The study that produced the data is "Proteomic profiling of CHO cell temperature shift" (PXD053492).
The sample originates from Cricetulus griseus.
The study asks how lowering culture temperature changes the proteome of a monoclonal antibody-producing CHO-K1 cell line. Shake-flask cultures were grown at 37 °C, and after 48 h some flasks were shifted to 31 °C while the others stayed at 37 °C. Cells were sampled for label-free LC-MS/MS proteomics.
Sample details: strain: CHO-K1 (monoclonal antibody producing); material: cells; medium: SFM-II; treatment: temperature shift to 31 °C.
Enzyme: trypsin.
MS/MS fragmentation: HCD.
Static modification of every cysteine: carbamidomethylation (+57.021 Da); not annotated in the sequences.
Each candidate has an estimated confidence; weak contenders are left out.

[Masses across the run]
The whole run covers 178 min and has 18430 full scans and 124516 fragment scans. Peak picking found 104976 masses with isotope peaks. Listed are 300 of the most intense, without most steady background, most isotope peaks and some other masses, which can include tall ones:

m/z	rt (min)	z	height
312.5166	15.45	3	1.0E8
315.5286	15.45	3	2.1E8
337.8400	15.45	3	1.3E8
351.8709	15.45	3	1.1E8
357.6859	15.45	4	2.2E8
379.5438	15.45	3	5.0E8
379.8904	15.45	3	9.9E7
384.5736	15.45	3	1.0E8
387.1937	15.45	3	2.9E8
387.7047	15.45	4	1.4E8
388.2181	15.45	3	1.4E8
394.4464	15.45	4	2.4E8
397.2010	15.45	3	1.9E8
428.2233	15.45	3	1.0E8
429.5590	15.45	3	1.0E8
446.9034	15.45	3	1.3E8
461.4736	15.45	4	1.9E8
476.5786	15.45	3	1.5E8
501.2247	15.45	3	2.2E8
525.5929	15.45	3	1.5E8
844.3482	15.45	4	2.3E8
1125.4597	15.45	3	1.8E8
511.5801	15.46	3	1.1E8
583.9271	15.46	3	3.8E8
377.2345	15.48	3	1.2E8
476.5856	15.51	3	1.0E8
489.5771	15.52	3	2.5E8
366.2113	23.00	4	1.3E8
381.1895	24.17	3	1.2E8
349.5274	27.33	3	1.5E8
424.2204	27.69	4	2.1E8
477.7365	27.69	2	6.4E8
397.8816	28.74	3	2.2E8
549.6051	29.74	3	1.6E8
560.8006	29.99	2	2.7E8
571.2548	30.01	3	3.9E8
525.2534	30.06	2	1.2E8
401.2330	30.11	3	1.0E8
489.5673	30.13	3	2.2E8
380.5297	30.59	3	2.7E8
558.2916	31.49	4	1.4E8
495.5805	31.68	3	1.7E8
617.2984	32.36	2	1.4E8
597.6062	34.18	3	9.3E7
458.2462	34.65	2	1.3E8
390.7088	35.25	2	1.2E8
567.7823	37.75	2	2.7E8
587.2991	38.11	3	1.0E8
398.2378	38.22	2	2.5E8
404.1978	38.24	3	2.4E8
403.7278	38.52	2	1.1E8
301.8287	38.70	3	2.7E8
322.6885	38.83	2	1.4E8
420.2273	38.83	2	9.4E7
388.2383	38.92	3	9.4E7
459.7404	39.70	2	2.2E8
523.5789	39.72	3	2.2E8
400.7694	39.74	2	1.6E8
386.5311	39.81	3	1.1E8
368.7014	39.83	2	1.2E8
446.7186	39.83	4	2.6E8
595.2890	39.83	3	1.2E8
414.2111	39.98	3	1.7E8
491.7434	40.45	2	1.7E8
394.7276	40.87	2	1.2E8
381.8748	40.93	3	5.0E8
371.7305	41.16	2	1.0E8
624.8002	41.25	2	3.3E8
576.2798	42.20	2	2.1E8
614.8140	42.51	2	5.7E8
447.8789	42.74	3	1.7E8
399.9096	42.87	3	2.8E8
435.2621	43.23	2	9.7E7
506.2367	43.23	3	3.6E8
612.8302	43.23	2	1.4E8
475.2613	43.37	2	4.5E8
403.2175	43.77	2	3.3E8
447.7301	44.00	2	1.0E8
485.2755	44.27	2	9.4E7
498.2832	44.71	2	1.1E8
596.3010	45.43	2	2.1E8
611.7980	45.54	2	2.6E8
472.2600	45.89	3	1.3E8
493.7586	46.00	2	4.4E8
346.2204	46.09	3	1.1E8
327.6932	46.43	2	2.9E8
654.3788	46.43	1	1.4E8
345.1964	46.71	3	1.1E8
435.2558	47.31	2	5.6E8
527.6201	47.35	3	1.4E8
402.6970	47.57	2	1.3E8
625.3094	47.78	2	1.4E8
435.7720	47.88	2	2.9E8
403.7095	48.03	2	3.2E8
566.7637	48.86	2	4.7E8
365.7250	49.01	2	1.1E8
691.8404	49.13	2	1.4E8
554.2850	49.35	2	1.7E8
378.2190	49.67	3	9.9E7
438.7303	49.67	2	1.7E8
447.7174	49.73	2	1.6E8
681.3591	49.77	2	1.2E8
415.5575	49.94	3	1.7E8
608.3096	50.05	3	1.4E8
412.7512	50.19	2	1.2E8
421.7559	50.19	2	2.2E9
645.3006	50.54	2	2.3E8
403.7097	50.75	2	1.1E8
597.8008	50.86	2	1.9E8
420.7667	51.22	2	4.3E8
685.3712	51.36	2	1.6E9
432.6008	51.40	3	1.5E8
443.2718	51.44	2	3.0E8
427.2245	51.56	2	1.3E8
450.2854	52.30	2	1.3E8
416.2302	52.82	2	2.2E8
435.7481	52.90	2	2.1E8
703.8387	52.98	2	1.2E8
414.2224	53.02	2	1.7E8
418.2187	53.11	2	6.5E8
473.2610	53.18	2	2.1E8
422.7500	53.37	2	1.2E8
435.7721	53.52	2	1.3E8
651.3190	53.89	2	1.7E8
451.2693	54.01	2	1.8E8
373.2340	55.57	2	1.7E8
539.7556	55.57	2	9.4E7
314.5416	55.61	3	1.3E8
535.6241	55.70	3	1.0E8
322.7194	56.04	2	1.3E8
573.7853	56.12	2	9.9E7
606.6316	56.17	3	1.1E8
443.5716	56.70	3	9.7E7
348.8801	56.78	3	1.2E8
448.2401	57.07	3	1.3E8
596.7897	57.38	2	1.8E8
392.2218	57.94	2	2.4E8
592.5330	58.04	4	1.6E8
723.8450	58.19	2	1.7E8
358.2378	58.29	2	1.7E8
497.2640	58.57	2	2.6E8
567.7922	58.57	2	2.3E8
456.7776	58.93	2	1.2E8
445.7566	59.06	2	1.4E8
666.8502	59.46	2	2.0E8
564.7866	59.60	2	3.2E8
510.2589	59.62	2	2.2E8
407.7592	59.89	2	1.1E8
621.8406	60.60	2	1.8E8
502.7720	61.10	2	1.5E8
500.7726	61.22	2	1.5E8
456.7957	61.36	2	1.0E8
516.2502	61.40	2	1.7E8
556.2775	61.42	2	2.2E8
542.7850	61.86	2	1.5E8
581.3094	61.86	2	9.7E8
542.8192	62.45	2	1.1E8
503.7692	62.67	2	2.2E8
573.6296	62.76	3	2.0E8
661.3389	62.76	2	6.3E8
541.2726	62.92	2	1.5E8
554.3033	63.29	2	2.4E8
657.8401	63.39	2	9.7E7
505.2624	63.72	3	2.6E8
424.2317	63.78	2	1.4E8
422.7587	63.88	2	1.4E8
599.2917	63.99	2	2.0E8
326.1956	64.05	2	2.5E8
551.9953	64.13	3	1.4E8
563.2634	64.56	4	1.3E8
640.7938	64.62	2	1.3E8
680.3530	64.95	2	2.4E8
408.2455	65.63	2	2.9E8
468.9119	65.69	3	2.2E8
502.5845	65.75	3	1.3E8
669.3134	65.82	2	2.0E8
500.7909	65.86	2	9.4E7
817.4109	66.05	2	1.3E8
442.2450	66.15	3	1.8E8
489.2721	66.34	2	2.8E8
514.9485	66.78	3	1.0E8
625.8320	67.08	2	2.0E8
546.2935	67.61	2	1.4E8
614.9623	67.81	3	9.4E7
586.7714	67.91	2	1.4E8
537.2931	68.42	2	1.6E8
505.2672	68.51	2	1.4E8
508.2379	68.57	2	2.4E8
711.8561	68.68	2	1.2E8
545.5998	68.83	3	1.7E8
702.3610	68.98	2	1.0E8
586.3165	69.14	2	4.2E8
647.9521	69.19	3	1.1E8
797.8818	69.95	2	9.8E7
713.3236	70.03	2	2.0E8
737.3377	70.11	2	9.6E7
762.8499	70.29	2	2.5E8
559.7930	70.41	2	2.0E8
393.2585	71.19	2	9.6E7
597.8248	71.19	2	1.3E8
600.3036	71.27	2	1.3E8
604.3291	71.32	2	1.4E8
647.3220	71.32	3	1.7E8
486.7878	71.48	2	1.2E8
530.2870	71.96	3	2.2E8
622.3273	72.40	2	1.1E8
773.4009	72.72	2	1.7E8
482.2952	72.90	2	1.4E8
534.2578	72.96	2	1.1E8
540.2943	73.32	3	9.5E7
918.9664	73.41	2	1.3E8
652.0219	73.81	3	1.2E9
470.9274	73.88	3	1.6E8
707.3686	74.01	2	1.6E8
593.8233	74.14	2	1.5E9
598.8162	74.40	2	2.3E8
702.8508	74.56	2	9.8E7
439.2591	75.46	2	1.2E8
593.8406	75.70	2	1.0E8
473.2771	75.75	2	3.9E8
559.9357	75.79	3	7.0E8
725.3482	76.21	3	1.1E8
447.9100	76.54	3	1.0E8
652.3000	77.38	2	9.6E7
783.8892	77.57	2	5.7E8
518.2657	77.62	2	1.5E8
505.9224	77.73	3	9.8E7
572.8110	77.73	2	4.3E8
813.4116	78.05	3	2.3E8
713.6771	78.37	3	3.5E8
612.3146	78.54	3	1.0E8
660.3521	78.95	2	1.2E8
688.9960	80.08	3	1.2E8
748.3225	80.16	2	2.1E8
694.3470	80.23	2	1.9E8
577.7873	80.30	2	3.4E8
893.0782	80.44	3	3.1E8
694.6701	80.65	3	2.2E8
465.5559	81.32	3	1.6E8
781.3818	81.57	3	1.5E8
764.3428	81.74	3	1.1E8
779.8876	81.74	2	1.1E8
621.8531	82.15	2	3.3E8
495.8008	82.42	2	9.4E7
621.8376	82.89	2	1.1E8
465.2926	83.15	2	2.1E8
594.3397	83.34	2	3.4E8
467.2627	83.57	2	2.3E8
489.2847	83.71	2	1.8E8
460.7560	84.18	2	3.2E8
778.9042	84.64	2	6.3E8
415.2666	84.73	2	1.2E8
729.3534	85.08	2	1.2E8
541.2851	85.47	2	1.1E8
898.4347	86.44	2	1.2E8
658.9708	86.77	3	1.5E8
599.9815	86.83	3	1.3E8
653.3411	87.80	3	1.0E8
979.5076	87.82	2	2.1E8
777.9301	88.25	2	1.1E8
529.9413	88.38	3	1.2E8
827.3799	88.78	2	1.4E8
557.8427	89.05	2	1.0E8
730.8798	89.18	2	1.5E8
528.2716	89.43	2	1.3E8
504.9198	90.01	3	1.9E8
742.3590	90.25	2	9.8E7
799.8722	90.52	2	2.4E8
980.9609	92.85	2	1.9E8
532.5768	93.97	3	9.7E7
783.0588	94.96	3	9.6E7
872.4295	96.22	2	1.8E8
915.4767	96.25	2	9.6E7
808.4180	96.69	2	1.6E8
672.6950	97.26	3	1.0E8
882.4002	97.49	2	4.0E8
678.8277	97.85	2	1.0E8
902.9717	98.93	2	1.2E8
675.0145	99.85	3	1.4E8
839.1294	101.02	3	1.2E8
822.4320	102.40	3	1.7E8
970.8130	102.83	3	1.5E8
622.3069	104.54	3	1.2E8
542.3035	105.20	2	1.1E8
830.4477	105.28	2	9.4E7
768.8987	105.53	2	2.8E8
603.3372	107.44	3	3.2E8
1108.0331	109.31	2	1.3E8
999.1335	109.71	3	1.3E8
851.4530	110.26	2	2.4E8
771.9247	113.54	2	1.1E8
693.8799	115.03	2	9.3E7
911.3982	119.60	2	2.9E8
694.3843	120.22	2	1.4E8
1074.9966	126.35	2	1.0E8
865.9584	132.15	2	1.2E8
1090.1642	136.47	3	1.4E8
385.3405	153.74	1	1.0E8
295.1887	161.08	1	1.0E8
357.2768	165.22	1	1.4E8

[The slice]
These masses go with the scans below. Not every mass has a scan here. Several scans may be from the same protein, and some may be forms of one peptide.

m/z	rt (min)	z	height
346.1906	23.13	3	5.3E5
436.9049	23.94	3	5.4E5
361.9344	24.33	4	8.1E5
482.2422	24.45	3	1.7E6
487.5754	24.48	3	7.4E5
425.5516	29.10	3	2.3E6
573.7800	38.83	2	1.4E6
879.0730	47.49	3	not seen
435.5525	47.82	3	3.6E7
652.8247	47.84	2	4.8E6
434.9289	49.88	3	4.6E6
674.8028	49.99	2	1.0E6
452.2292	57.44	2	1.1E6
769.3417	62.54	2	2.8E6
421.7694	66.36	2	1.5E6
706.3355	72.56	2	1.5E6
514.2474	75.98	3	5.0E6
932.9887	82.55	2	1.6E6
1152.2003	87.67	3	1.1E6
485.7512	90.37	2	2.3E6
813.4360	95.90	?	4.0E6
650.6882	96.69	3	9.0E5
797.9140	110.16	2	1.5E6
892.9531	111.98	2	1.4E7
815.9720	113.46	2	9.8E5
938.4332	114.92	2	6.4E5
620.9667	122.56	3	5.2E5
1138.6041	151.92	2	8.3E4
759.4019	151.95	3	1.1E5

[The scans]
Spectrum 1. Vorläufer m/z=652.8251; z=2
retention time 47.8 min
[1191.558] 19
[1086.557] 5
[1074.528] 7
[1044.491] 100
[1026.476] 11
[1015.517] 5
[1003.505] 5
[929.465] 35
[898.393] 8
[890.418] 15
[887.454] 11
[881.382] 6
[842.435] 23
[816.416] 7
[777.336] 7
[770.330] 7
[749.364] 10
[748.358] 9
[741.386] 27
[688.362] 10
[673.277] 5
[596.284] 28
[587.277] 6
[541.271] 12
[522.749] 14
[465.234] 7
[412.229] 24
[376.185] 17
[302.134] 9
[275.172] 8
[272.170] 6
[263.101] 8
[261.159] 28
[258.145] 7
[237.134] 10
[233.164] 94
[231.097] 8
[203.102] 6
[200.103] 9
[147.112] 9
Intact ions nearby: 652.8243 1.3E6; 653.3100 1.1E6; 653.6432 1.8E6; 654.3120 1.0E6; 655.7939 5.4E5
What each peak is: y1 (147.112), y2 (275.172), y3 (412.229), y4 (541.271), y6 (741.386), y7 (842.435), y8 (929.465), y8++ (465.234), y9 (1044.491), y9++ (522.749), y10 (1191.558), y10++ (596.284), b2 (261.159), b3 (376.185), y2-NH3 (258.145), y9-H2O (1026.476), y10-H2O++ (587.277), a2 (233.164), FD internal (263.101)
ID: LFDSTSLEHQK
Confidence: 99%
Protein: Eukaryotic translation initiation factor 3 subunit I (Eif3i, A0A8C2MPX7)
Apparently also in the isolation window: QSAEEQAQAQAQAQAAAEK [z=3] - b6 (673.277), y7 (688.362), y8 (816.416), y9 (887.454), y10 (1015.517), y11 (1086.557)

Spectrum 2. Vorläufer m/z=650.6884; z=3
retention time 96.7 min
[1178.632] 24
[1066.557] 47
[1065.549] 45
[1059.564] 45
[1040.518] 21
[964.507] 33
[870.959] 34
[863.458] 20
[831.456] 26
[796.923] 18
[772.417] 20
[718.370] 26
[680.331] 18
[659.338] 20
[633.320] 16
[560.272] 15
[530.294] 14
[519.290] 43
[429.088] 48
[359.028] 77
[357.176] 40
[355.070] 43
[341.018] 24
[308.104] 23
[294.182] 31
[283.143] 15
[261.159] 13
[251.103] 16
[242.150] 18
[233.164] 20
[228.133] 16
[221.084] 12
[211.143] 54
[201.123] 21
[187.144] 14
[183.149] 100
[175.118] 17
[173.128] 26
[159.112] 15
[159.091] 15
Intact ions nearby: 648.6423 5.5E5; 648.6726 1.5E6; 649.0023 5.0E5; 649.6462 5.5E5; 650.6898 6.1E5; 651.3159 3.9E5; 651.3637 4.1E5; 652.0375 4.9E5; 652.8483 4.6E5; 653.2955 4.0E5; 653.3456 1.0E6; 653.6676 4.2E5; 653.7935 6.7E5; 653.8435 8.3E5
What each peak is: y2 (294.182), y4 (519.290), y7 (863.458), y8 (964.507), y9 (1065.549), y10 (1178.632), y14++ (796.923), b2 (211.143), b5 (560.272), b6 (659.338), b7 (772.417), a2 (183.149), y9 M+1 (1066.557)
ID: PLFSDVLLTTSEKPQFK
Confidence: 99%
Protein: PX domain-containing protein kinase-like protein (H671_1g3075, A0A061IMA2)

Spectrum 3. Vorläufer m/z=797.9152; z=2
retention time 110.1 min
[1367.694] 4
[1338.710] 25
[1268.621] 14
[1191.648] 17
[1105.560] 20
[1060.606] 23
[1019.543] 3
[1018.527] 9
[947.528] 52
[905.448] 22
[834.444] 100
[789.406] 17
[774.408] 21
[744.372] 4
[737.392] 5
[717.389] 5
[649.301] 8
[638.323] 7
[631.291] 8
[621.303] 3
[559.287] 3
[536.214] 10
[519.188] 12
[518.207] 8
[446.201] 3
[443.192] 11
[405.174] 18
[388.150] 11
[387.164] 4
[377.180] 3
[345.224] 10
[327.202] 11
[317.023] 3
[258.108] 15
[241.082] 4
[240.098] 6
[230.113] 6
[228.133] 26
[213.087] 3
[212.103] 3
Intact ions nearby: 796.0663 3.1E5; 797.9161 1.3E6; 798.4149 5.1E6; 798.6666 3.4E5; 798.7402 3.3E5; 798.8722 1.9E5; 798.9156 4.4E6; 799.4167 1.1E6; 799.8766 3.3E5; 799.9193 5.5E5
What each peak is: y3 (345.224), y7 (717.389), y8 (774.408), y9 (905.448), y10 (1018.527), y11 (1105.560), y12 (1268.621), y13 (1367.694), b2 (228.133), b3 (327.202), b5-H2O (559.287), precursor-NH3++ (789.406), NVY internal (377.180)
ID: INVYSIMGGSIDGLR
Confidence: 99%
Protein: Protein transport protein Sec31A (Sec31a, A0A9J7KCA8)

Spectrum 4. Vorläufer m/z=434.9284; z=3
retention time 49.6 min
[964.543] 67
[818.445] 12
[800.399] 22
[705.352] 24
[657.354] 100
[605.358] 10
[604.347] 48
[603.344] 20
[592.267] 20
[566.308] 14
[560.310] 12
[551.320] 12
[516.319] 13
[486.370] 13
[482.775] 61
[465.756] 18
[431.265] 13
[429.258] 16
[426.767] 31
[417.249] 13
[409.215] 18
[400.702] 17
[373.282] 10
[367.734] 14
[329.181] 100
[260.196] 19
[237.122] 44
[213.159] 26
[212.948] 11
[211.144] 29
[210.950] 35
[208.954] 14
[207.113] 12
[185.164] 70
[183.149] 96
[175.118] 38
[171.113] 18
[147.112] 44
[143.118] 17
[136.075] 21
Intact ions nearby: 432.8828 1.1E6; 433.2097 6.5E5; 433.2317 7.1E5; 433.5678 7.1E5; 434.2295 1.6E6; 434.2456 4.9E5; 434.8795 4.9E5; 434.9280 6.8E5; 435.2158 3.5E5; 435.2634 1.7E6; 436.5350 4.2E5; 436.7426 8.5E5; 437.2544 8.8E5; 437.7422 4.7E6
What each peak is: y1 (147.112), y2 (260.196), y3 (373.282), y4 (486.370), y8 (964.543), y8++ (482.775), b5 (551.320), b7++ (409.215), b8++ (465.756), y6-H2O++ (367.734), b7-NH3 (800.399), b7-NH3++ (400.702), precursor-NH3+++ (429.258), PDEHLI internal (705.352)
ID: KPIPDEHLILK
Confidence: 99%
Protein: Protein transport protein Sec31A (Sec31a, A0A9J7KCA8)

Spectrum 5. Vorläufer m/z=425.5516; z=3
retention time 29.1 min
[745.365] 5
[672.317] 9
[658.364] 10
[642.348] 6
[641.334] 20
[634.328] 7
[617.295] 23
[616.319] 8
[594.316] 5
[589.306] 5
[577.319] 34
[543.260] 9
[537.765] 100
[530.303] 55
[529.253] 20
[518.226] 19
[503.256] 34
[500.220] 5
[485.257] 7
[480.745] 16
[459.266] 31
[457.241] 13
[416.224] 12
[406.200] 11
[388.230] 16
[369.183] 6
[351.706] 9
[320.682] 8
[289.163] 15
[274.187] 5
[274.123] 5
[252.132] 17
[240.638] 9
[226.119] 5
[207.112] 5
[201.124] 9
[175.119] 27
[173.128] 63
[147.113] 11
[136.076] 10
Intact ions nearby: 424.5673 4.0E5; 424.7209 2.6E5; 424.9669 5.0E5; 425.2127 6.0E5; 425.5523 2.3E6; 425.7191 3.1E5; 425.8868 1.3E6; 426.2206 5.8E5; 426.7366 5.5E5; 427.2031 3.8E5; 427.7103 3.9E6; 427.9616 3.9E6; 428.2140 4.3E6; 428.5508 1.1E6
What each peak is: y1 (175.119), y2 (274.187), y3 (388.230), y4 (459.266), y5 (530.303), y6 (658.364), b4 (518.226), b5 (617.295), y6-NH3 (641.334), b4-H2O (500.220)
ID: KMEEVQAANVR
Confidence: 99%
Protein: Poly [ADP-ribose] polymerase 1 (PARP1, Q9R152)

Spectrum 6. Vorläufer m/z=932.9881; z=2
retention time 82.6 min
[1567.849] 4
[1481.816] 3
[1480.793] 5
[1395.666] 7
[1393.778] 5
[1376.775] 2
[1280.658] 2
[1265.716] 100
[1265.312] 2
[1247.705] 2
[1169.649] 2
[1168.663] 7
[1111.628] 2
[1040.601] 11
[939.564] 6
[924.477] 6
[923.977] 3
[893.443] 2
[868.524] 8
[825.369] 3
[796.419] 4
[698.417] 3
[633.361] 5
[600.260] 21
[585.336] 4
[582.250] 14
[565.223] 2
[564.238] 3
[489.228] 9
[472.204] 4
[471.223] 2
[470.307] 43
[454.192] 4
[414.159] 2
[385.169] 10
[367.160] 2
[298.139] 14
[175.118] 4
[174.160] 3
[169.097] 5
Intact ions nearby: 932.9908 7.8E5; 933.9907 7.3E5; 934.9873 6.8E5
What each peak is: y1 (175.118), y4 (470.307), y5 (585.336), y6 (698.417), y8 (868.524), y9 (939.564), y10 (1040.601), y11 (1111.628), y12 (1168.663), y13 (1265.716), y13++ (633.361), y14 (1393.778), y15 (1480.793), y16 (1567.849), b2 (169.097), b3 (298.139), b4 (385.169), b5 (472.204), b6 (600.260), b9 (825.369), b14 (1280.658), b15 (1395.666), y13-H2O (1247.705), b4-H2O (367.160), b5-H2O (454.192), b6-H2O (582.250), precursor-H2O++ (923.977), precursor-NH3++ (924.477)
ID: PAESSQPGATAGLLDPVVR
Confidence: 99%
Protein: Large ribosomal subunit protein uL4m (Mrpl4, G3H6D5)

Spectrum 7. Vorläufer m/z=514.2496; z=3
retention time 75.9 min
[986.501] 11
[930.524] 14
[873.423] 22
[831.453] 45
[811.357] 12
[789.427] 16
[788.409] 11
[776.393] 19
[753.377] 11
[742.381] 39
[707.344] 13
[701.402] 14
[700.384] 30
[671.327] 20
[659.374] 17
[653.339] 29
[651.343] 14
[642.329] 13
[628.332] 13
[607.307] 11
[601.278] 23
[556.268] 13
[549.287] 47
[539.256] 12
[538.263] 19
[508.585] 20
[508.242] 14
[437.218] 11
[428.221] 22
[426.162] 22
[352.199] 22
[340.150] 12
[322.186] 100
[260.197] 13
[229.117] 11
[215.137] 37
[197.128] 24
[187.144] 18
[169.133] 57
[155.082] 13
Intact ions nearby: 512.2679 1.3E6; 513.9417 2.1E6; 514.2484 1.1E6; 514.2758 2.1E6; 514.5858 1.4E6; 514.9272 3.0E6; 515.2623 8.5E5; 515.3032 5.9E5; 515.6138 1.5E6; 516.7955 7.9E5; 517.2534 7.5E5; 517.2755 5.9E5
What each peak is: y2 (322.186), y3 (437.218), y8++ (549.287), y10++ (671.327), b4-H2O (426.162), b5-H2O (539.256), b7-NH3 (811.357), b10-H2O++ (601.278), precursor-H2O+++ (508.242), precursor-NH3+++ (508.585)
ID: QAEDIRDIYDFR
Confidence: 90%
Protein: calcium/calmodulin-dependent protein kinase (Camk1, G3GX92)
Apparently also in the isolation window: THLPGFVEQAEALK [z=3] - y2 (260.197), b3 (352.199), b6 (653.339), y6 (659.374), y7 (788.409)

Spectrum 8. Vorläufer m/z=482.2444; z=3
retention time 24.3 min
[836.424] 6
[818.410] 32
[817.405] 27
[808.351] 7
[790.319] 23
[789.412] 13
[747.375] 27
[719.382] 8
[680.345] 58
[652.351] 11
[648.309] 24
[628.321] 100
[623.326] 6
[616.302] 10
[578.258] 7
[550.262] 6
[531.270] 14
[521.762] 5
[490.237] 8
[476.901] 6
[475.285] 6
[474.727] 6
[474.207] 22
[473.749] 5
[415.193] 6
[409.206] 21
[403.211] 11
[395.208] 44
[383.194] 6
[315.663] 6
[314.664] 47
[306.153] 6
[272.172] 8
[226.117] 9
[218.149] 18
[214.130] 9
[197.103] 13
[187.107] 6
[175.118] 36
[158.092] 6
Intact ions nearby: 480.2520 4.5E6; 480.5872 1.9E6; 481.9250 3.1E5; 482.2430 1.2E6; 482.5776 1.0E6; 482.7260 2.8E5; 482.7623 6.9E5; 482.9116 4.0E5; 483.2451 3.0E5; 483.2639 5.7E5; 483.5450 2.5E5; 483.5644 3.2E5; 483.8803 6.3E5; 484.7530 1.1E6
What each peak is: y1 (175.118), y2 (272.172), y3 (403.211), y4 (531.270), y5 (628.321), y5++ (314.664), y6++ (383.194), y12++ (616.302), b2 (214.130), b7 (623.326), b8 (680.345), b9 (817.405), b9++ (409.206), b11++ (521.762), y1-NH3 (158.092), y5-NH3++ (306.153), b2-NH3 (197.103), a8 (652.351), a9 (789.412), PQ internal (226.117)
ID: GRPGPSAGHPQMPR
Confidence: 99%
Protein: Protein transport protein Sec31A (Sec31a, A0A9J7KCA8)
Apparently also in the isolation window: RAFDSAVAK [z=2] - y2 (218.149), y5 (475.285), b4 (490.237), b6 (648.309), b7 (747.375), b8 (818.410)

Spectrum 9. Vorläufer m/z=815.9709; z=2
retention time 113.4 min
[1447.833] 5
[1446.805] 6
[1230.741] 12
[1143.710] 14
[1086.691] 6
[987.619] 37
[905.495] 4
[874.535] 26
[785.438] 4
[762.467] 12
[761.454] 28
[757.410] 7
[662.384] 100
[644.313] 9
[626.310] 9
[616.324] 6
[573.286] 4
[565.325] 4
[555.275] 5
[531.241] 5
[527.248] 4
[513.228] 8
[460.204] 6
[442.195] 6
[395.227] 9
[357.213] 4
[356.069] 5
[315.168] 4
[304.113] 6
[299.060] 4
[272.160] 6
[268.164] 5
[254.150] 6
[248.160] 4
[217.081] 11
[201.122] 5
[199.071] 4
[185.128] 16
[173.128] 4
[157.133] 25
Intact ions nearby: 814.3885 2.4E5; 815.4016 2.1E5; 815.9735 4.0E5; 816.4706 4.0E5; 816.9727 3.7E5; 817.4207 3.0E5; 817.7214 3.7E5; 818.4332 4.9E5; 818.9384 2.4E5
What each peak is: y2 (248.160), y3 (395.227), y5 (565.325), y6 (662.384), y7 (761.454), y8 (874.535), y9 (987.619), y10 (1086.691), y11 (1143.710), y12 (1230.741), y14 (1446.805), b2 (185.128), b3 (272.160), b7 (644.313), b8 (757.410), b3-H2O (254.150), b6-H2O (527.248), b7-H2O (626.310), a2 (157.133), a7 (616.324), IS-CO internal (173.128), SE-H2O internal (199.071), IS internal (201.122), SE internal (217.081), PGL internal (268.164), SES internal (304.113), SGVI internal (357.213)
ID: AISESGVILVPGLFTK
Confidence: 99%
Protein: Liver carboxylesterase 1-like protein (H671_3g9583, A0A061IFE2)

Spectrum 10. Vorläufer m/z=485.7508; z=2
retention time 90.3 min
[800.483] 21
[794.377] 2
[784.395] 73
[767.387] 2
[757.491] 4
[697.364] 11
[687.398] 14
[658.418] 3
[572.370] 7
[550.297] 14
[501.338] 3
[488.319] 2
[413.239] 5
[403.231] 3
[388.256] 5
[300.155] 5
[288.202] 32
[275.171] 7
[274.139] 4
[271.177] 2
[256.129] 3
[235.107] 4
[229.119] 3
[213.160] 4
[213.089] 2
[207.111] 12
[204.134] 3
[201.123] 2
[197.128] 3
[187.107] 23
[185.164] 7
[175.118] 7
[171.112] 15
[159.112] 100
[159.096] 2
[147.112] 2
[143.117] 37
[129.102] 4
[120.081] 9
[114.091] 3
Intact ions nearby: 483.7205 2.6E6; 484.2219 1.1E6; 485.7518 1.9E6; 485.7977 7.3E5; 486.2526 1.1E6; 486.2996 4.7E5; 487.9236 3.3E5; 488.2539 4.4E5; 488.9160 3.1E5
What each peak is: y1 (175.118), y2 (288.202), y3 (403.231), y4 (550.297), y5 (697.364), y6 (784.395), b2 (187.107), b3 (274.139), y2-NH3 (271.177), b3-H2O (256.129), a2 (159.112), DL-CO internal (201.123), SF-CO internal (207.111), DL internal (229.119), SF internal (235.107), immonium F (120.081)
ID: SVSFFDLR
Confidence: 99%
Protein: Eukaryotic translation initiation factor 3 subunit I (Eif3i, A0A8C2MPX7)

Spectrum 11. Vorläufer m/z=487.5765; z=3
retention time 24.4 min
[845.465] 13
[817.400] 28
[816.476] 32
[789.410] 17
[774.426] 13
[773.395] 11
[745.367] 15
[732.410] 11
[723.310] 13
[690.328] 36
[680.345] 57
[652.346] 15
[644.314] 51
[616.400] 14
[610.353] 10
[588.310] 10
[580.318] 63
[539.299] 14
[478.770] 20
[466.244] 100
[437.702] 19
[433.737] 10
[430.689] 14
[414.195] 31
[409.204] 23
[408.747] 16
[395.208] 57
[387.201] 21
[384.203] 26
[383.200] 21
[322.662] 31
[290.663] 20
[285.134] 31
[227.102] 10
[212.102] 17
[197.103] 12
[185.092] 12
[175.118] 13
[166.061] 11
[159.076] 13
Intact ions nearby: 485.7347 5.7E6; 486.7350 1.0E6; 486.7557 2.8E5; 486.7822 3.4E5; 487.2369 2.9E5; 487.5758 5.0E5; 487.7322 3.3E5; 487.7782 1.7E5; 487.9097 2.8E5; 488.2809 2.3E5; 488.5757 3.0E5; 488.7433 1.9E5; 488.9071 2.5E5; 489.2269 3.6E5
Against scan 8, the neutral mass is about 16.00 Da heavier. Recurring here: scan 8's b8, b9, b9++ and y1. Shifted by that mass, divided by the ion's charge: that scan's y5 to 644.314, y5++ to 322.662.
What each peak is: y1 (175.118), y5 (644.314), y5++ (322.662), b8 (680.345), b9 (817.400), b9++ (409.204), y5-CH4SO (580.318), y5-CH4SO++ (290.663), b2-NH3 (197.103), a8 (652.346), a9 (789.410), precursor-CH4SO+++ (466.244)
ID: GRPGPSAGHPQM[Oxidation]PR
Confidence: 60%
Competing matches: something unlisted, 40%
Protein: Protein transport protein Sec31A (Sec31a, A0A9J7KCA8), if the peptide is right

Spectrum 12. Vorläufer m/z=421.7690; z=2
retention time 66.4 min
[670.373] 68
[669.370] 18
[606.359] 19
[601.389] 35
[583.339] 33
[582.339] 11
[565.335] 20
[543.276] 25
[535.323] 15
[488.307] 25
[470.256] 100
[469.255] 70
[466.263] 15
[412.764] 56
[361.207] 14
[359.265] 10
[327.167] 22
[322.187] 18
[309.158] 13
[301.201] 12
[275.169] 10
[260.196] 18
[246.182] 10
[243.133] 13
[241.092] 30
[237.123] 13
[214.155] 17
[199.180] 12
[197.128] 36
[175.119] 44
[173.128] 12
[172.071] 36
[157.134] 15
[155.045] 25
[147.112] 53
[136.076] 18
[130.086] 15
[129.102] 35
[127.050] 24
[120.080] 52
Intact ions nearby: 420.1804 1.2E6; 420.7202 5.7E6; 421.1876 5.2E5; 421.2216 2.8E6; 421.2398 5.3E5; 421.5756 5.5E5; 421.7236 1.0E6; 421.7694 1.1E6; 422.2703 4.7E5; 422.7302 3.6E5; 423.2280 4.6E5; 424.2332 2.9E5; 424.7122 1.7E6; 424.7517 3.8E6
What each peak is: y1 (147.112), y2 (260.196), y3 (359.265), y4 (488.307), y5 (601.389), y5++ (301.201), b5 (583.339), y1-H2O (129.102), y1-NH3 (130.086), b4-H2O (466.263), b5-H2O (565.335), a2 (214.155), precursor-H2O++ (412.764)
ID: QILEVLK
Confidence: 95%
Protein: PX domain-containing protein kinase-like protein (H671_1g3075, A0A061IMA2)

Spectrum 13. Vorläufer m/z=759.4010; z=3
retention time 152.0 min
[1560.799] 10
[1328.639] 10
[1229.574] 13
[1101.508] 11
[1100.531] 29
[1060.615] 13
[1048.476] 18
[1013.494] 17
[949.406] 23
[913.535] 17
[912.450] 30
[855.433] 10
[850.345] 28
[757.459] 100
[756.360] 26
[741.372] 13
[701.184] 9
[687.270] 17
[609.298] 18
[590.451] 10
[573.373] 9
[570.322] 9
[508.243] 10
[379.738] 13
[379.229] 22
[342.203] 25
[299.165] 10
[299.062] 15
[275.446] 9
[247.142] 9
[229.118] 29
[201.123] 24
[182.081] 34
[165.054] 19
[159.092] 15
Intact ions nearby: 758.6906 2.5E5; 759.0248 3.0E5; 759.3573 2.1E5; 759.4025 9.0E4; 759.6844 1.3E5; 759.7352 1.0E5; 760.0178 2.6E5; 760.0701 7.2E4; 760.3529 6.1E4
What each peak is: y5 (573.373), y7 (757.459), y7++ (379.229), y9 (913.535), y10 (1060.615), b2 (229.118), b3 (342.203), b5 (570.322), a2 (201.123)
ID: DLLLDLMGDVMFGVPSVIVSR
Confidence: 90%
Protein: Liver carboxylesterase 1-like protein (H671_3g9583, A0A061IFE2)

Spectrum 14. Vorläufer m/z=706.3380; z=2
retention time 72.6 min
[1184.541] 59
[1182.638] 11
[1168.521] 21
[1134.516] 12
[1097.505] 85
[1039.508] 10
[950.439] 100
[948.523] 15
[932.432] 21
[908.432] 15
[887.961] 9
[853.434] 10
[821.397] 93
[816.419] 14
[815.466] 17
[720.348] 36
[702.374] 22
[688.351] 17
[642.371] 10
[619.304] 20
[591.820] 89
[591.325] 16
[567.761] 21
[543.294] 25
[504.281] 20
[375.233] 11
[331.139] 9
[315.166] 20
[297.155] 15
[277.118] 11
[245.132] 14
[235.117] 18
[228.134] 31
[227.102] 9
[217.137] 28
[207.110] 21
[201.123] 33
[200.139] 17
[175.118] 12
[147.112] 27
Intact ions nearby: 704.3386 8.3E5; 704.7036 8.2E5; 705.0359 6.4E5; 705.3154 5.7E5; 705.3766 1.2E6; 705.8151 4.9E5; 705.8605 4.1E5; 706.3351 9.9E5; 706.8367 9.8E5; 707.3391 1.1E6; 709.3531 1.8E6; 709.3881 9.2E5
What each peak is: y1 (175.118), y3 (375.233), y4 (504.281), y5 (619.304), y6 (720.348), y7 (821.397), y8 (950.439), y9 (1097.505), y10 (1184.541), b3 (228.134), b4 (315.166), y8-H2O (932.432), b4-H2O (297.155), a3 (200.139), LS internal (201.123), FE internal (277.118)
ID: GGLSFETTDESLR
Confidence: 99%
Protein: Heterogeneous nuclear ribonucleoprotein A1 (Hnrnpa1, A0A8C2M0H3)

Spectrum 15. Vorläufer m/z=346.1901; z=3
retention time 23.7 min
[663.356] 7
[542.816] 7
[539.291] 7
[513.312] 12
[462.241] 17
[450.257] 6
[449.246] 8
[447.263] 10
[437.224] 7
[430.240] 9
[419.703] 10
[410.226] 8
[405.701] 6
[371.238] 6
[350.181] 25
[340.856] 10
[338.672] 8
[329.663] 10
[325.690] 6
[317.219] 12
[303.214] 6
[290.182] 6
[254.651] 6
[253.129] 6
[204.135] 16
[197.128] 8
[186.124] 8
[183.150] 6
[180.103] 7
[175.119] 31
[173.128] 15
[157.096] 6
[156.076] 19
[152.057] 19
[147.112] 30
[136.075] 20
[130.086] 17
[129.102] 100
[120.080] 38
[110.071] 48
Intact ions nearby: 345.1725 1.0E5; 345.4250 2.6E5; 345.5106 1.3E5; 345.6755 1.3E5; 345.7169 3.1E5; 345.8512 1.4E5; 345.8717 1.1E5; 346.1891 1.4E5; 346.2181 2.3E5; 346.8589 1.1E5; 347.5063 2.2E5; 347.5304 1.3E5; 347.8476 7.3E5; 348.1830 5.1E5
What each peak is: nothing assigned
ID: none found

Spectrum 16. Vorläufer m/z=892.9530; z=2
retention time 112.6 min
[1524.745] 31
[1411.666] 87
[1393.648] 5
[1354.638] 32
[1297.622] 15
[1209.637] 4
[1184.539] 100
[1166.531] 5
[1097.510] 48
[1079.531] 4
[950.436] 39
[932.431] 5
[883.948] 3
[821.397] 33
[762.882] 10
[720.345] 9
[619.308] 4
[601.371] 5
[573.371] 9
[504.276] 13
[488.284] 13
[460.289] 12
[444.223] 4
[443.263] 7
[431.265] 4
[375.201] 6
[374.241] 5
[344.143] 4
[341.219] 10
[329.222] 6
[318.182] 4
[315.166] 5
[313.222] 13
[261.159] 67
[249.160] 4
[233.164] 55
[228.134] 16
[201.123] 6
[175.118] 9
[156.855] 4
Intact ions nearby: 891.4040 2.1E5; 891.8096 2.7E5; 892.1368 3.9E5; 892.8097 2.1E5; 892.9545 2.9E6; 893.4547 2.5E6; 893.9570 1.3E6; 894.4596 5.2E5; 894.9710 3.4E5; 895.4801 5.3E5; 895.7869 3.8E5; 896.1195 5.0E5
Relative to scan 14, the neutral mass is about 373.23 Da heavier. The peaks in common include that scan's y1, y4, y5, y6, y7, y8, y9 and y10. Shifted by that mass: scan 14's b3 to 601.371 (b6 here).
What each peak is: y1 (175.118), y4 (504.276), y5 (619.308), y6 (720.345), y7 (821.397), y8 (950.436), y9 (1097.510), y10 (1184.539), y11 (1297.622), y12 (1354.638), y13 (1411.666), y14 (1524.745), y14++ (762.882), b2 (261.159), b3 (374.241), b4 (431.265), b5 (488.284), b6 (601.371), y8-H2O (932.431), y10-H2O (1166.531), y13-H2O (1393.648), a2 (233.164), a5 (460.289), a6 (573.371), precursor-H2O++ (883.948), LS internal (201.123), IGG internal (228.134), GGLS internal (315.166), FIG internal (318.182), IGGL internal (341.219), FIGG internal (375.201)
ID: LFIGGLSFETTDESLR
Confidence: 99%
Protein: Heterogeneous nuclear ribonucleoprotein A1 (Hnrnpa1, A0A8C2M0H3)

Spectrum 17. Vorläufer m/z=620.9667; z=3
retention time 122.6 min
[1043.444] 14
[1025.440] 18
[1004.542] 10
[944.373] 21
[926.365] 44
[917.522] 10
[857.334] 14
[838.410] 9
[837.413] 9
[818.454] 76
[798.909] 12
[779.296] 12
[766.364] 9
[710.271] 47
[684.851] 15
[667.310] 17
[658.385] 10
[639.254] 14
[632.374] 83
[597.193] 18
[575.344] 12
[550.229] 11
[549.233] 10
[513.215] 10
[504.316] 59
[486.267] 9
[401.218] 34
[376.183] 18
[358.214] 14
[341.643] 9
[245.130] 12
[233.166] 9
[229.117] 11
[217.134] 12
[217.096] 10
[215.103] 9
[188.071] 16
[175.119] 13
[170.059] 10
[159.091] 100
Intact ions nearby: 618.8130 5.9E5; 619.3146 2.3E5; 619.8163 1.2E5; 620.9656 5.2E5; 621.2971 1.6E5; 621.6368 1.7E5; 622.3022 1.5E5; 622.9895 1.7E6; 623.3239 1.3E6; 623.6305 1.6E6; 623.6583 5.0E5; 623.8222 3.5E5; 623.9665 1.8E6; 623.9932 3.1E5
What each peak is: y4 (504.316), y5 (575.344), y6 (632.374), y7 (818.454), y8 (917.522), y9 (1004.542), b6 (597.193), b7 (710.271), b8 (857.334), b9 (944.373), b10 (1043.444), y7-NH3++ (401.218), b9-H2O (926.365), b10-H2O (1025.440), b10-H2O++ (513.215), DL internal (229.117), PFL internal (358.214), DLF internal (376.183), immonium W (159.091)
ID: GDHGDDLFSVWGAPFLK
Confidence: 99%
Protein: Liver carboxylesterase 1-like protein (H671_3g9583, A0A061IFE2)

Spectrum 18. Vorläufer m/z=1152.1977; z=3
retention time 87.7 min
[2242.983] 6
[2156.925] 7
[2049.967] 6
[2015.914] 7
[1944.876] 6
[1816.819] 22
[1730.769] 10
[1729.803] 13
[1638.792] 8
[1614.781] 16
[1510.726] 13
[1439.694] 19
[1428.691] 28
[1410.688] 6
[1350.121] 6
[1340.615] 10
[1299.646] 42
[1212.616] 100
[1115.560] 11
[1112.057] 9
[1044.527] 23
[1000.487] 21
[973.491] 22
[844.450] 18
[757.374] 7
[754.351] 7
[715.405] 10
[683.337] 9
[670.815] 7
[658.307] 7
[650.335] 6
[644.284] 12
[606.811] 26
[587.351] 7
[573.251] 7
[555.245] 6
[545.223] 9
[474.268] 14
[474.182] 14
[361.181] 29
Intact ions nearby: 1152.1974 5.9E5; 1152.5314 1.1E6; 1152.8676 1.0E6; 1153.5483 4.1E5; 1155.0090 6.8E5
What each peak is: y3 (361.181), y4 (474.268), y5 (587.351), y6 (715.405), y7 (844.450), y8 (973.491), y9 (1044.527), y10 (1115.560), y11 (1212.616), y11++ (606.811), y12 (1299.646), y12++ (650.335), y13 (1428.691), y15 (1614.781), y16 (1729.803), y17 (1816.819), y18 (1944.876), y19 (2015.914), b5 (474.182), b6 (573.251), b7 (644.284), b8 (757.374), b10 (1000.487), b13 (1340.615), b13++ (670.815), b14 (1439.694), b15 (1510.726), b16 (1638.792), b22 (2242.983), y13-H2O (1410.688), b6-H2O (555.245)
ID: VDGSDVALKDPDQVAQSDGEESPAAEEQLLGER
Confidence: 99%
Protein: Protein transport protein Sec31A (Sec31a, A0A9J7KCA8)

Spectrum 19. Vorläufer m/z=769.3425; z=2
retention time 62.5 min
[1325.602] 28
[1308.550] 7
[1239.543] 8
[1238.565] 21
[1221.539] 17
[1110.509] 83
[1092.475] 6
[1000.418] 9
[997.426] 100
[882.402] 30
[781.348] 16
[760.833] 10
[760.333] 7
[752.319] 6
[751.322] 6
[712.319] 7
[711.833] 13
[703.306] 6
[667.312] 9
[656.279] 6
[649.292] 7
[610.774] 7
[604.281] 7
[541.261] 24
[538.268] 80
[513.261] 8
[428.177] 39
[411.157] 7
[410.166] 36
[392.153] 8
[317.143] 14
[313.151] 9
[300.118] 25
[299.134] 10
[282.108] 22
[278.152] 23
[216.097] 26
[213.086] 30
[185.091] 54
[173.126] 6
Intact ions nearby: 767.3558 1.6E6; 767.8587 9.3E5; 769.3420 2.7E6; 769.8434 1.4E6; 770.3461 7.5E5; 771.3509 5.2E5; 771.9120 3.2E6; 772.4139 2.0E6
What each peak is: y2 (278.152), y4 (538.268), y5 (667.312), y6 (781.348), y7 (882.402), y8 (997.426), y9 (1110.509), y10 (1238.565), y11 (1325.602), y12++ (711.833), b2 (213.086), b3 (300.118), b4 (428.177), b5 (541.261), b9 (1000.418), y10-NH3 (1221.539), b3-H2O (282.108), b4-H2O (410.166), a2 (185.091), precursor-H2O++ (760.333), precursor-NH3++ (760.833), SQ internal (216.097), PSQ internal (313.151)
ID: DPSQIDTNEPYMK
Confidence: 99%
Protein: Eukaryotic translation initiation factor 3 subunit I (Eif3i, A0A8C2MPX7)

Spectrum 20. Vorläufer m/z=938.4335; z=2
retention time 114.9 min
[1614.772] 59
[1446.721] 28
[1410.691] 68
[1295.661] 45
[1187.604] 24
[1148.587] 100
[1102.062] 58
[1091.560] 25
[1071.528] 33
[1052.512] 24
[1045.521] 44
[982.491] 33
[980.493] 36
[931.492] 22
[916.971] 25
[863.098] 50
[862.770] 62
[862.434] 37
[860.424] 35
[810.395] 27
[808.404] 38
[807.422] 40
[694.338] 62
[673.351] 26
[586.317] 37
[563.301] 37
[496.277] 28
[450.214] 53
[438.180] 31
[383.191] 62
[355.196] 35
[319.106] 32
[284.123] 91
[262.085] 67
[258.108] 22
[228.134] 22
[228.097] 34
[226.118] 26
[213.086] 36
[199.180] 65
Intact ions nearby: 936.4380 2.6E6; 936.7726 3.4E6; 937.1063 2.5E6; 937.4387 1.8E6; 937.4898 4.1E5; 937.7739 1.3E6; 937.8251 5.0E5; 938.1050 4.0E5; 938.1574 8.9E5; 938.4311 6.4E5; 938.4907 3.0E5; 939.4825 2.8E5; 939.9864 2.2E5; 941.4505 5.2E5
What each peak is: y4 (450.214), y5 (563.301), y6 (694.338), y7 (807.422), y10 (1091.560), y11 (1148.587), y12 (1295.661), y13 (1410.691), y15 (1614.772), b2 (262.085), b3 (319.106)
ID: TCGFDFGGNIIMLSTDK
Confidence: 99%
Protein: Eukaryotic translation initiation factor 3 subunit I (Eif3i, A0A8C2MPX7)

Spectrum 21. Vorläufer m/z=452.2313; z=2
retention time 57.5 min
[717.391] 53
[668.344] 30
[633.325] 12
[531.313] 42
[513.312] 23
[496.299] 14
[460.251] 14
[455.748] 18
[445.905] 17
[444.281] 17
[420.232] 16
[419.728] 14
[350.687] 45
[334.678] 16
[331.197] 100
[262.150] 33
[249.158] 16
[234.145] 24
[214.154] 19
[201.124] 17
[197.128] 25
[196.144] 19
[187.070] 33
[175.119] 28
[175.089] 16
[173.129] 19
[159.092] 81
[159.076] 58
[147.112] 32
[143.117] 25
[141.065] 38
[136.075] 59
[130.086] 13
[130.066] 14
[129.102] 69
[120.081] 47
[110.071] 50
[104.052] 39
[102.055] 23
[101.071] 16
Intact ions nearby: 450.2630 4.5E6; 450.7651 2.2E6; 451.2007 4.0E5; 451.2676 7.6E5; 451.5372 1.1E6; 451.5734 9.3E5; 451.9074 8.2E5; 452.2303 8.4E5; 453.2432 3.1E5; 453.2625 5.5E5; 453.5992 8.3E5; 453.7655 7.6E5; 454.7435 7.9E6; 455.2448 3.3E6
What each peak is: y1 (147.112), y2 (234.145), y3 (331.197), y4 (444.281), y5 (531.313), y6 (717.391), b2 (187.070), y1-H2O (129.102), y1-NH3 (130.086), y6-NH3++ (350.687), a2 (159.076), SL-CO internal (173.129), SL internal (201.124), immonium E (102.055), immonium W (159.092)
ID: GEWSLPSK
Confidence: 99%
Protein: Palmitoyl-protein thioesterase ABHD10, mitochondrial (Abhd10, A0A8C2QLE0)

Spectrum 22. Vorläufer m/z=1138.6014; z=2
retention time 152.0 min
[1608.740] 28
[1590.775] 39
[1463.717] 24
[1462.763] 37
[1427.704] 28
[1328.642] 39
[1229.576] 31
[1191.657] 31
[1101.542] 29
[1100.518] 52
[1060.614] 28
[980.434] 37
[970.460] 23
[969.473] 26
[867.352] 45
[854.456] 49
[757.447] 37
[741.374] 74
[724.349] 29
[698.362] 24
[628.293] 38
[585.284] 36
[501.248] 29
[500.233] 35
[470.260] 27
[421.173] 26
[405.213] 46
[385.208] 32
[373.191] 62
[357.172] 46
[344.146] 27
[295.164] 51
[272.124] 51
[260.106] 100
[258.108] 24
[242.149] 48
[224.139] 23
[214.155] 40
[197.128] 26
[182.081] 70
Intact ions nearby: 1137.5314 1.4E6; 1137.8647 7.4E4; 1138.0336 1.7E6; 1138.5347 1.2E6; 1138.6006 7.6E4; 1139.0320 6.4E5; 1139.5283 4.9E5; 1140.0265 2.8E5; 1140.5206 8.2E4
What each peak is: y7 (757.447), y10 (1060.614), y11 (1191.657), y14 (1462.763)
ID: DLLLDLMGDVMFGVPSVIVSR
Confidence: 60%
Competing matches: something unlisted, 40%
Protein: Liver carboxylesterase 1-like protein (H671_3g9583, A0A061IFE2), if the peptide is right

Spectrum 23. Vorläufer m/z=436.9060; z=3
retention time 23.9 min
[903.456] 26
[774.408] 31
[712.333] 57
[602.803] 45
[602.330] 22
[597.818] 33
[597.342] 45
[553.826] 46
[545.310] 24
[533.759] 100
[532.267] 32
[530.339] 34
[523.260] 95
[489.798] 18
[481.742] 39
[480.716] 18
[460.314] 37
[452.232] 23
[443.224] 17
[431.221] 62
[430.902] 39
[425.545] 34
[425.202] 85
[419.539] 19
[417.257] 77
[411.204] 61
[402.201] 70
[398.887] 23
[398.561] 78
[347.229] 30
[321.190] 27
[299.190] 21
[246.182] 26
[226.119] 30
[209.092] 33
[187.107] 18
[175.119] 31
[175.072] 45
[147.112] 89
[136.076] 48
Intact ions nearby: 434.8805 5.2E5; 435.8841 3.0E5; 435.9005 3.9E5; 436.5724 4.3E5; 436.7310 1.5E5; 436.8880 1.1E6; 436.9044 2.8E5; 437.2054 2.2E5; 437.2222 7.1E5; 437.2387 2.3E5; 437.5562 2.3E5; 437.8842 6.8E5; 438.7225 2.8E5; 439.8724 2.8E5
What each peak is: y1 (147.112), y2 (246.182), y3 (347.229), y4 (460.314), y5++ (299.190), y9++ (489.798), y10++ (553.826), y11++ (597.342), y11+++ (398.561), b7 (712.333), b8++ (425.202), b9++ (481.742), b10++ (532.267), y10-NH3++ (545.310), b10-H2O++ (523.260), a2 (175.072), precursor-H2O+++ (430.902), PGA internal (226.119)
ID: DSQRPGAHLTVK
Confidence: 99%
Protein: Heterogeneous nuclear ribonucleoprotein A1 (Hnrnpa1, A0A8C2M0H3)

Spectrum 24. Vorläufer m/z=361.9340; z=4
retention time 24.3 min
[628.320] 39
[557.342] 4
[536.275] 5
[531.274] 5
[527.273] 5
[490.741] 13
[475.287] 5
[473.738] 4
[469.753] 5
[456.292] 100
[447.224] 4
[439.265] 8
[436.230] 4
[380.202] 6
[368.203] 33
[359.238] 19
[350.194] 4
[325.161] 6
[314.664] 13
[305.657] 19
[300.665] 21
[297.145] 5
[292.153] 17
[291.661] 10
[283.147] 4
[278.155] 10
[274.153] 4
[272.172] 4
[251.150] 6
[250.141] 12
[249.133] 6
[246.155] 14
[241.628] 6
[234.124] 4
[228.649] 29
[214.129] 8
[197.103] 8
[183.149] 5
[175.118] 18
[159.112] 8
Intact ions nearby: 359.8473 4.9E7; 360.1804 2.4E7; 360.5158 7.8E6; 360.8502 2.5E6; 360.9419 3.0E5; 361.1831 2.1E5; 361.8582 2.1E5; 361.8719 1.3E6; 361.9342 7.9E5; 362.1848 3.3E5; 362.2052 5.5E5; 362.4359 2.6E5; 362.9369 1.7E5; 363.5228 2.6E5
Same neutral mass as scan 8, at another charge and at about the same time. Shared peaks include that scan's b2, y1, y2, y4, y5 and y5++.
What each peak is: y1 (175.118), y2 (272.172), y4 (531.274), y5 (628.320), y5++ (314.664), y8++ (447.224), y9++ (490.741), b2 (214.129), b4 (368.203), b2-NH3 (197.103), b4-H2O (350.194)
ID: GRPGPSAGHPQMPR
Confidence: 99%
Protein: Protein transport protein Sec31A (Sec31a, A0A9J7KCA8)
Apparently also in the isolation window: KHNFTPLAR [z=3] - y2 (246.155), y3 (359.238), b3 (380.202), y4 (456.292), b4 (527.273), y5 (557.342)

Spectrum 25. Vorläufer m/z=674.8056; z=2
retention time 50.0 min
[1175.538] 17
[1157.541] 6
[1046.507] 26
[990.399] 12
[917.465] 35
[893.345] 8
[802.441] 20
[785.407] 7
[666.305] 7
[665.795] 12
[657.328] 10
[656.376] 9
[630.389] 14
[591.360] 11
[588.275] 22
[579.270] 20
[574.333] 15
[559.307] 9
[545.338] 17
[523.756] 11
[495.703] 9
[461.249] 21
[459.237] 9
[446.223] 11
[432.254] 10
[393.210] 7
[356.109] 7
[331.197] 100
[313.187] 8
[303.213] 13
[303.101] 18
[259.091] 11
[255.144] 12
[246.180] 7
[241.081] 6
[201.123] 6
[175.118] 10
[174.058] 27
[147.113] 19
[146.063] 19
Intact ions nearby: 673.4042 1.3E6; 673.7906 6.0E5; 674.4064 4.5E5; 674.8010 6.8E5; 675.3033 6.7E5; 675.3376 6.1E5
What each peak is: y1 (147.113), y2 (303.213), y3 (432.254), y4 (545.338), y6 (802.441), y7 (917.465), y7++ (459.237), y8 (1046.507), y8++ (523.756), y9 (1175.538), y9++ (588.275), b1 (174.058), b2 (303.101), y5-H2O (656.376), y6-NH3 (785.407), y6-NH3++ (393.210), y9-H2O (1157.541), y9-H2O++ (579.270), a1 (146.063), precursor-H2O++ (665.795), EE-H2O internal (241.081), EE internal (259.091)
ID: [Acetyl]-MEEDQELERK
Confidence: 99%
Protein: DNA-directed RNA polymerases I and III subunit RPAC2 (LOC113830954, A0A8C2MRR7)

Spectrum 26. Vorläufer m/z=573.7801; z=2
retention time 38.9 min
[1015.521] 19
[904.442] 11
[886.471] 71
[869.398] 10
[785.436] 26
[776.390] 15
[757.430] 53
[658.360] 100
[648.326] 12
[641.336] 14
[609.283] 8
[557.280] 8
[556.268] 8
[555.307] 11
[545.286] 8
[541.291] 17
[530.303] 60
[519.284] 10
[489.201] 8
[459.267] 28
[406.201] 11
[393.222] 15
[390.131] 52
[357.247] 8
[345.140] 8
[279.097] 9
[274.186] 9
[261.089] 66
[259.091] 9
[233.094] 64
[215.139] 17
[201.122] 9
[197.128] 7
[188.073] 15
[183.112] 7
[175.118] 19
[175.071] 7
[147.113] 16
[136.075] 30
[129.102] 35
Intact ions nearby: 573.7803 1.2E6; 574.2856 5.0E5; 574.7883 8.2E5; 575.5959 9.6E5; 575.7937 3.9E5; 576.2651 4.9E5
Compared with scan 5, this peptide measures about 128.09 Da lighter. The peaks in common include scan 5's y1, y2, y4, y5 and y6. Shifted by that mass: that scan's b4 to 390.131 (b3 here), b5 to 489.201 (b4 here).
What each peak is: y1 (175.118), y2 (274.186), y4 (459.267), y5 (530.303), y6 (658.360), y7 (757.430), y8 (886.471), y9 (1015.521), b2 (261.089), b3 (390.131), b4 (489.201), y6-NH3 (641.336), a2 (233.094), EE internal (259.091)
ID: MEEVQAANVR
Confidence: 99%
Protein: Poly [ADP-ribose] polymerase 1 (PARP1, Q9R152)

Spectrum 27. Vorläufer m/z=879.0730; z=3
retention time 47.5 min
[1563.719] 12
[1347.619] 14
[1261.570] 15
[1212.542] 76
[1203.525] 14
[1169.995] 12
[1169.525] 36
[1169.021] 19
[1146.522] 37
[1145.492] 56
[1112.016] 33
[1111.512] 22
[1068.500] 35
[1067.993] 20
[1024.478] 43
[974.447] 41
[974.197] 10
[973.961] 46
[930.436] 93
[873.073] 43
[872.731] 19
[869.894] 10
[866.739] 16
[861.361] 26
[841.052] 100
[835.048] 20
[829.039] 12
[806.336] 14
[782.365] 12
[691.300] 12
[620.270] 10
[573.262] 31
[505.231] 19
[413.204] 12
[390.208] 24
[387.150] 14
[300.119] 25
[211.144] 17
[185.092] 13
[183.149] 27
What each peak is: y3 (390.208), y4 (505.231), y5 (620.270), y6 (691.300), y7 (806.336), y10++ (573.262), y12 (1347.619), y17++ (930.436), y18++ (973.961), y19++ (1024.478), y20++ (1067.993), y21++ (1111.512), y22++ (1169.021), y23++ (1212.542), y24+++ (841.052), b2 (211.144), b4 (413.204), y23-H2O++ (1203.525), a2 (183.149), precursor-H2O+++ (872.731), precursor-NH3+++ (873.073), PS internal (185.092), PSD internal (300.119), PSDS internal (387.150), y20++ M+1 (1068.500), y21++ M+1 (1112.016), y22++ M+1 (1169.525)
ID: LPSDSSTSPSLSQTTPNKDADDQSR selected as M+1
Confidence: 99%
Protein: Eyes absent homolog (Eya3, A0A9J7JC04)

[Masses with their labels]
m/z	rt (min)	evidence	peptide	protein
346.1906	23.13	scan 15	unknown	-
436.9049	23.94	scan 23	DSQRPGAHLTVK	Hnrnpa1
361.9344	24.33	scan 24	GRPGPSAGHPQMPR	Sec31a
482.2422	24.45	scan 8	GRPGPSAGHPQMPR	Sec31a
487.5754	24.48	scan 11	GRPGPSAGHPQM[Oxidation]PR (uncertain)	Sec31a, if the peptide is right
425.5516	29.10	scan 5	KMEEVQAANVR	PARP1
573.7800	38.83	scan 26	MEEVQAANVR	PARP1
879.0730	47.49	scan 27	LPSDSSTSPSLSQTTPNKDADDQSR selected as M+1	Eya3
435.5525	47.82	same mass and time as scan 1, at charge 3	LFDSTSLEHQK	Eif3i
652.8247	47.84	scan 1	LFDSTSLEHQK	Eif3i
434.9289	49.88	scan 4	KPIPDEHLILK	Sec31a
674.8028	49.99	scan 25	[Acetyl]-MEEDQELERK	DNA-directed RNA polymerases I and III subunit RPAC2 (A0A8C2MRR7)
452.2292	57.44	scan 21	GEWSLPSK	Abhd10
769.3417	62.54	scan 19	DPSQIDTNEPYMK	Eif3i
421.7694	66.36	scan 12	QILEVLK	PX domain-containing protein kinase-like protein (A0A061IMA2)
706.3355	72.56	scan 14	GGLSFETTDESLR	Hnrnpa1
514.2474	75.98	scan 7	QAEDIRDIYDFR	Camk1
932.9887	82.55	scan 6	PAESSQPGATAGLLDPVVR	Mrpl4
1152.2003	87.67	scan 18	VDGSDVALKDPDQVAQSDGEESPAAEEQLLGER	Sec31a
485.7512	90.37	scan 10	SVSFFDLR	Eif3i
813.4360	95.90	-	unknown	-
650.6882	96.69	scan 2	PLFSDVLLTTSEKPQFK	PX domain-containing protein kinase-like protein (A0A061IMA2)
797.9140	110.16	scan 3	INVYSIMGGSIDGLR	Sec31a
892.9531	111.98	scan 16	LFIGGLSFETTDESLR	Hnrnpa1
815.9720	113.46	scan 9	AISESGVILVPGLFTK	Liver carboxylesterase 1-like protein (A0A061IFE2)
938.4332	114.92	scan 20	TCGFDFGGNIIMLSTDK	Eif3i
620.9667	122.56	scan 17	GDHGDDLFSVWGAPFLK	Liver carboxylesterase 1-like protein (A0A061IFE2)
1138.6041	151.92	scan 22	DLLLDLMGDVMFGVPSVIVSR (uncertain)	Liver carboxylesterase 1-like protein (A0A061IFE2), if the peptide is right
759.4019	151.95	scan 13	DLLLDLMGDVMFGVPSVIVSR	Liver carboxylesterase 1-like protein (A0A061IFE2)

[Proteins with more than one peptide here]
- Scans 1, 10, 19 and 20: 4 peptides of Eukaryotic translation initiation factor 3 subunit I (Eif3i, A0A8C2MPX7). These scans cover residues 107-123, 130-150 and 223-233 of its 334 residues.
- Scans 2 and 12: 2 peptides of PX domain-containing protein kinase-like protein (H671_1g3075, A0A061IMA2). These scans cover residues 268-274 and 403-419 of its 588 residues.
- Scans 3, 4, 8, 18 and 24: 4 peptides of Protein transport protein Sec31A (Sec31a, A0A9J7KCA8). These scans cover residues 328-342, 511-543, 812-825 and 1140-1150 of its 1250 residues. Scan 11 may belong here too.
- Scans 5 and 26: 2 peptides of Poly [ADP-ribose] polymerase 1 (PARP1, Q9R152). These scans cover residues 442-452 of its 1013 residues.
- Scans 9, 13 and 17: 3 peptides of Liver carboxylesterase 1-like protein (H671_3g9583, A0A061IFE2). These scans cover residues 413-433, 464-480 and 671-686 of its 882 residues. Scan 22 may belong here too.
- Scans 14, 16 and 23: 3 peptides of Heterogeneous nuclear ribonucleoprotein A1 (Hnrnpa1, A0A8C2M0H3). These scans cover residues 16-31 and 94-105 of its 373 residues.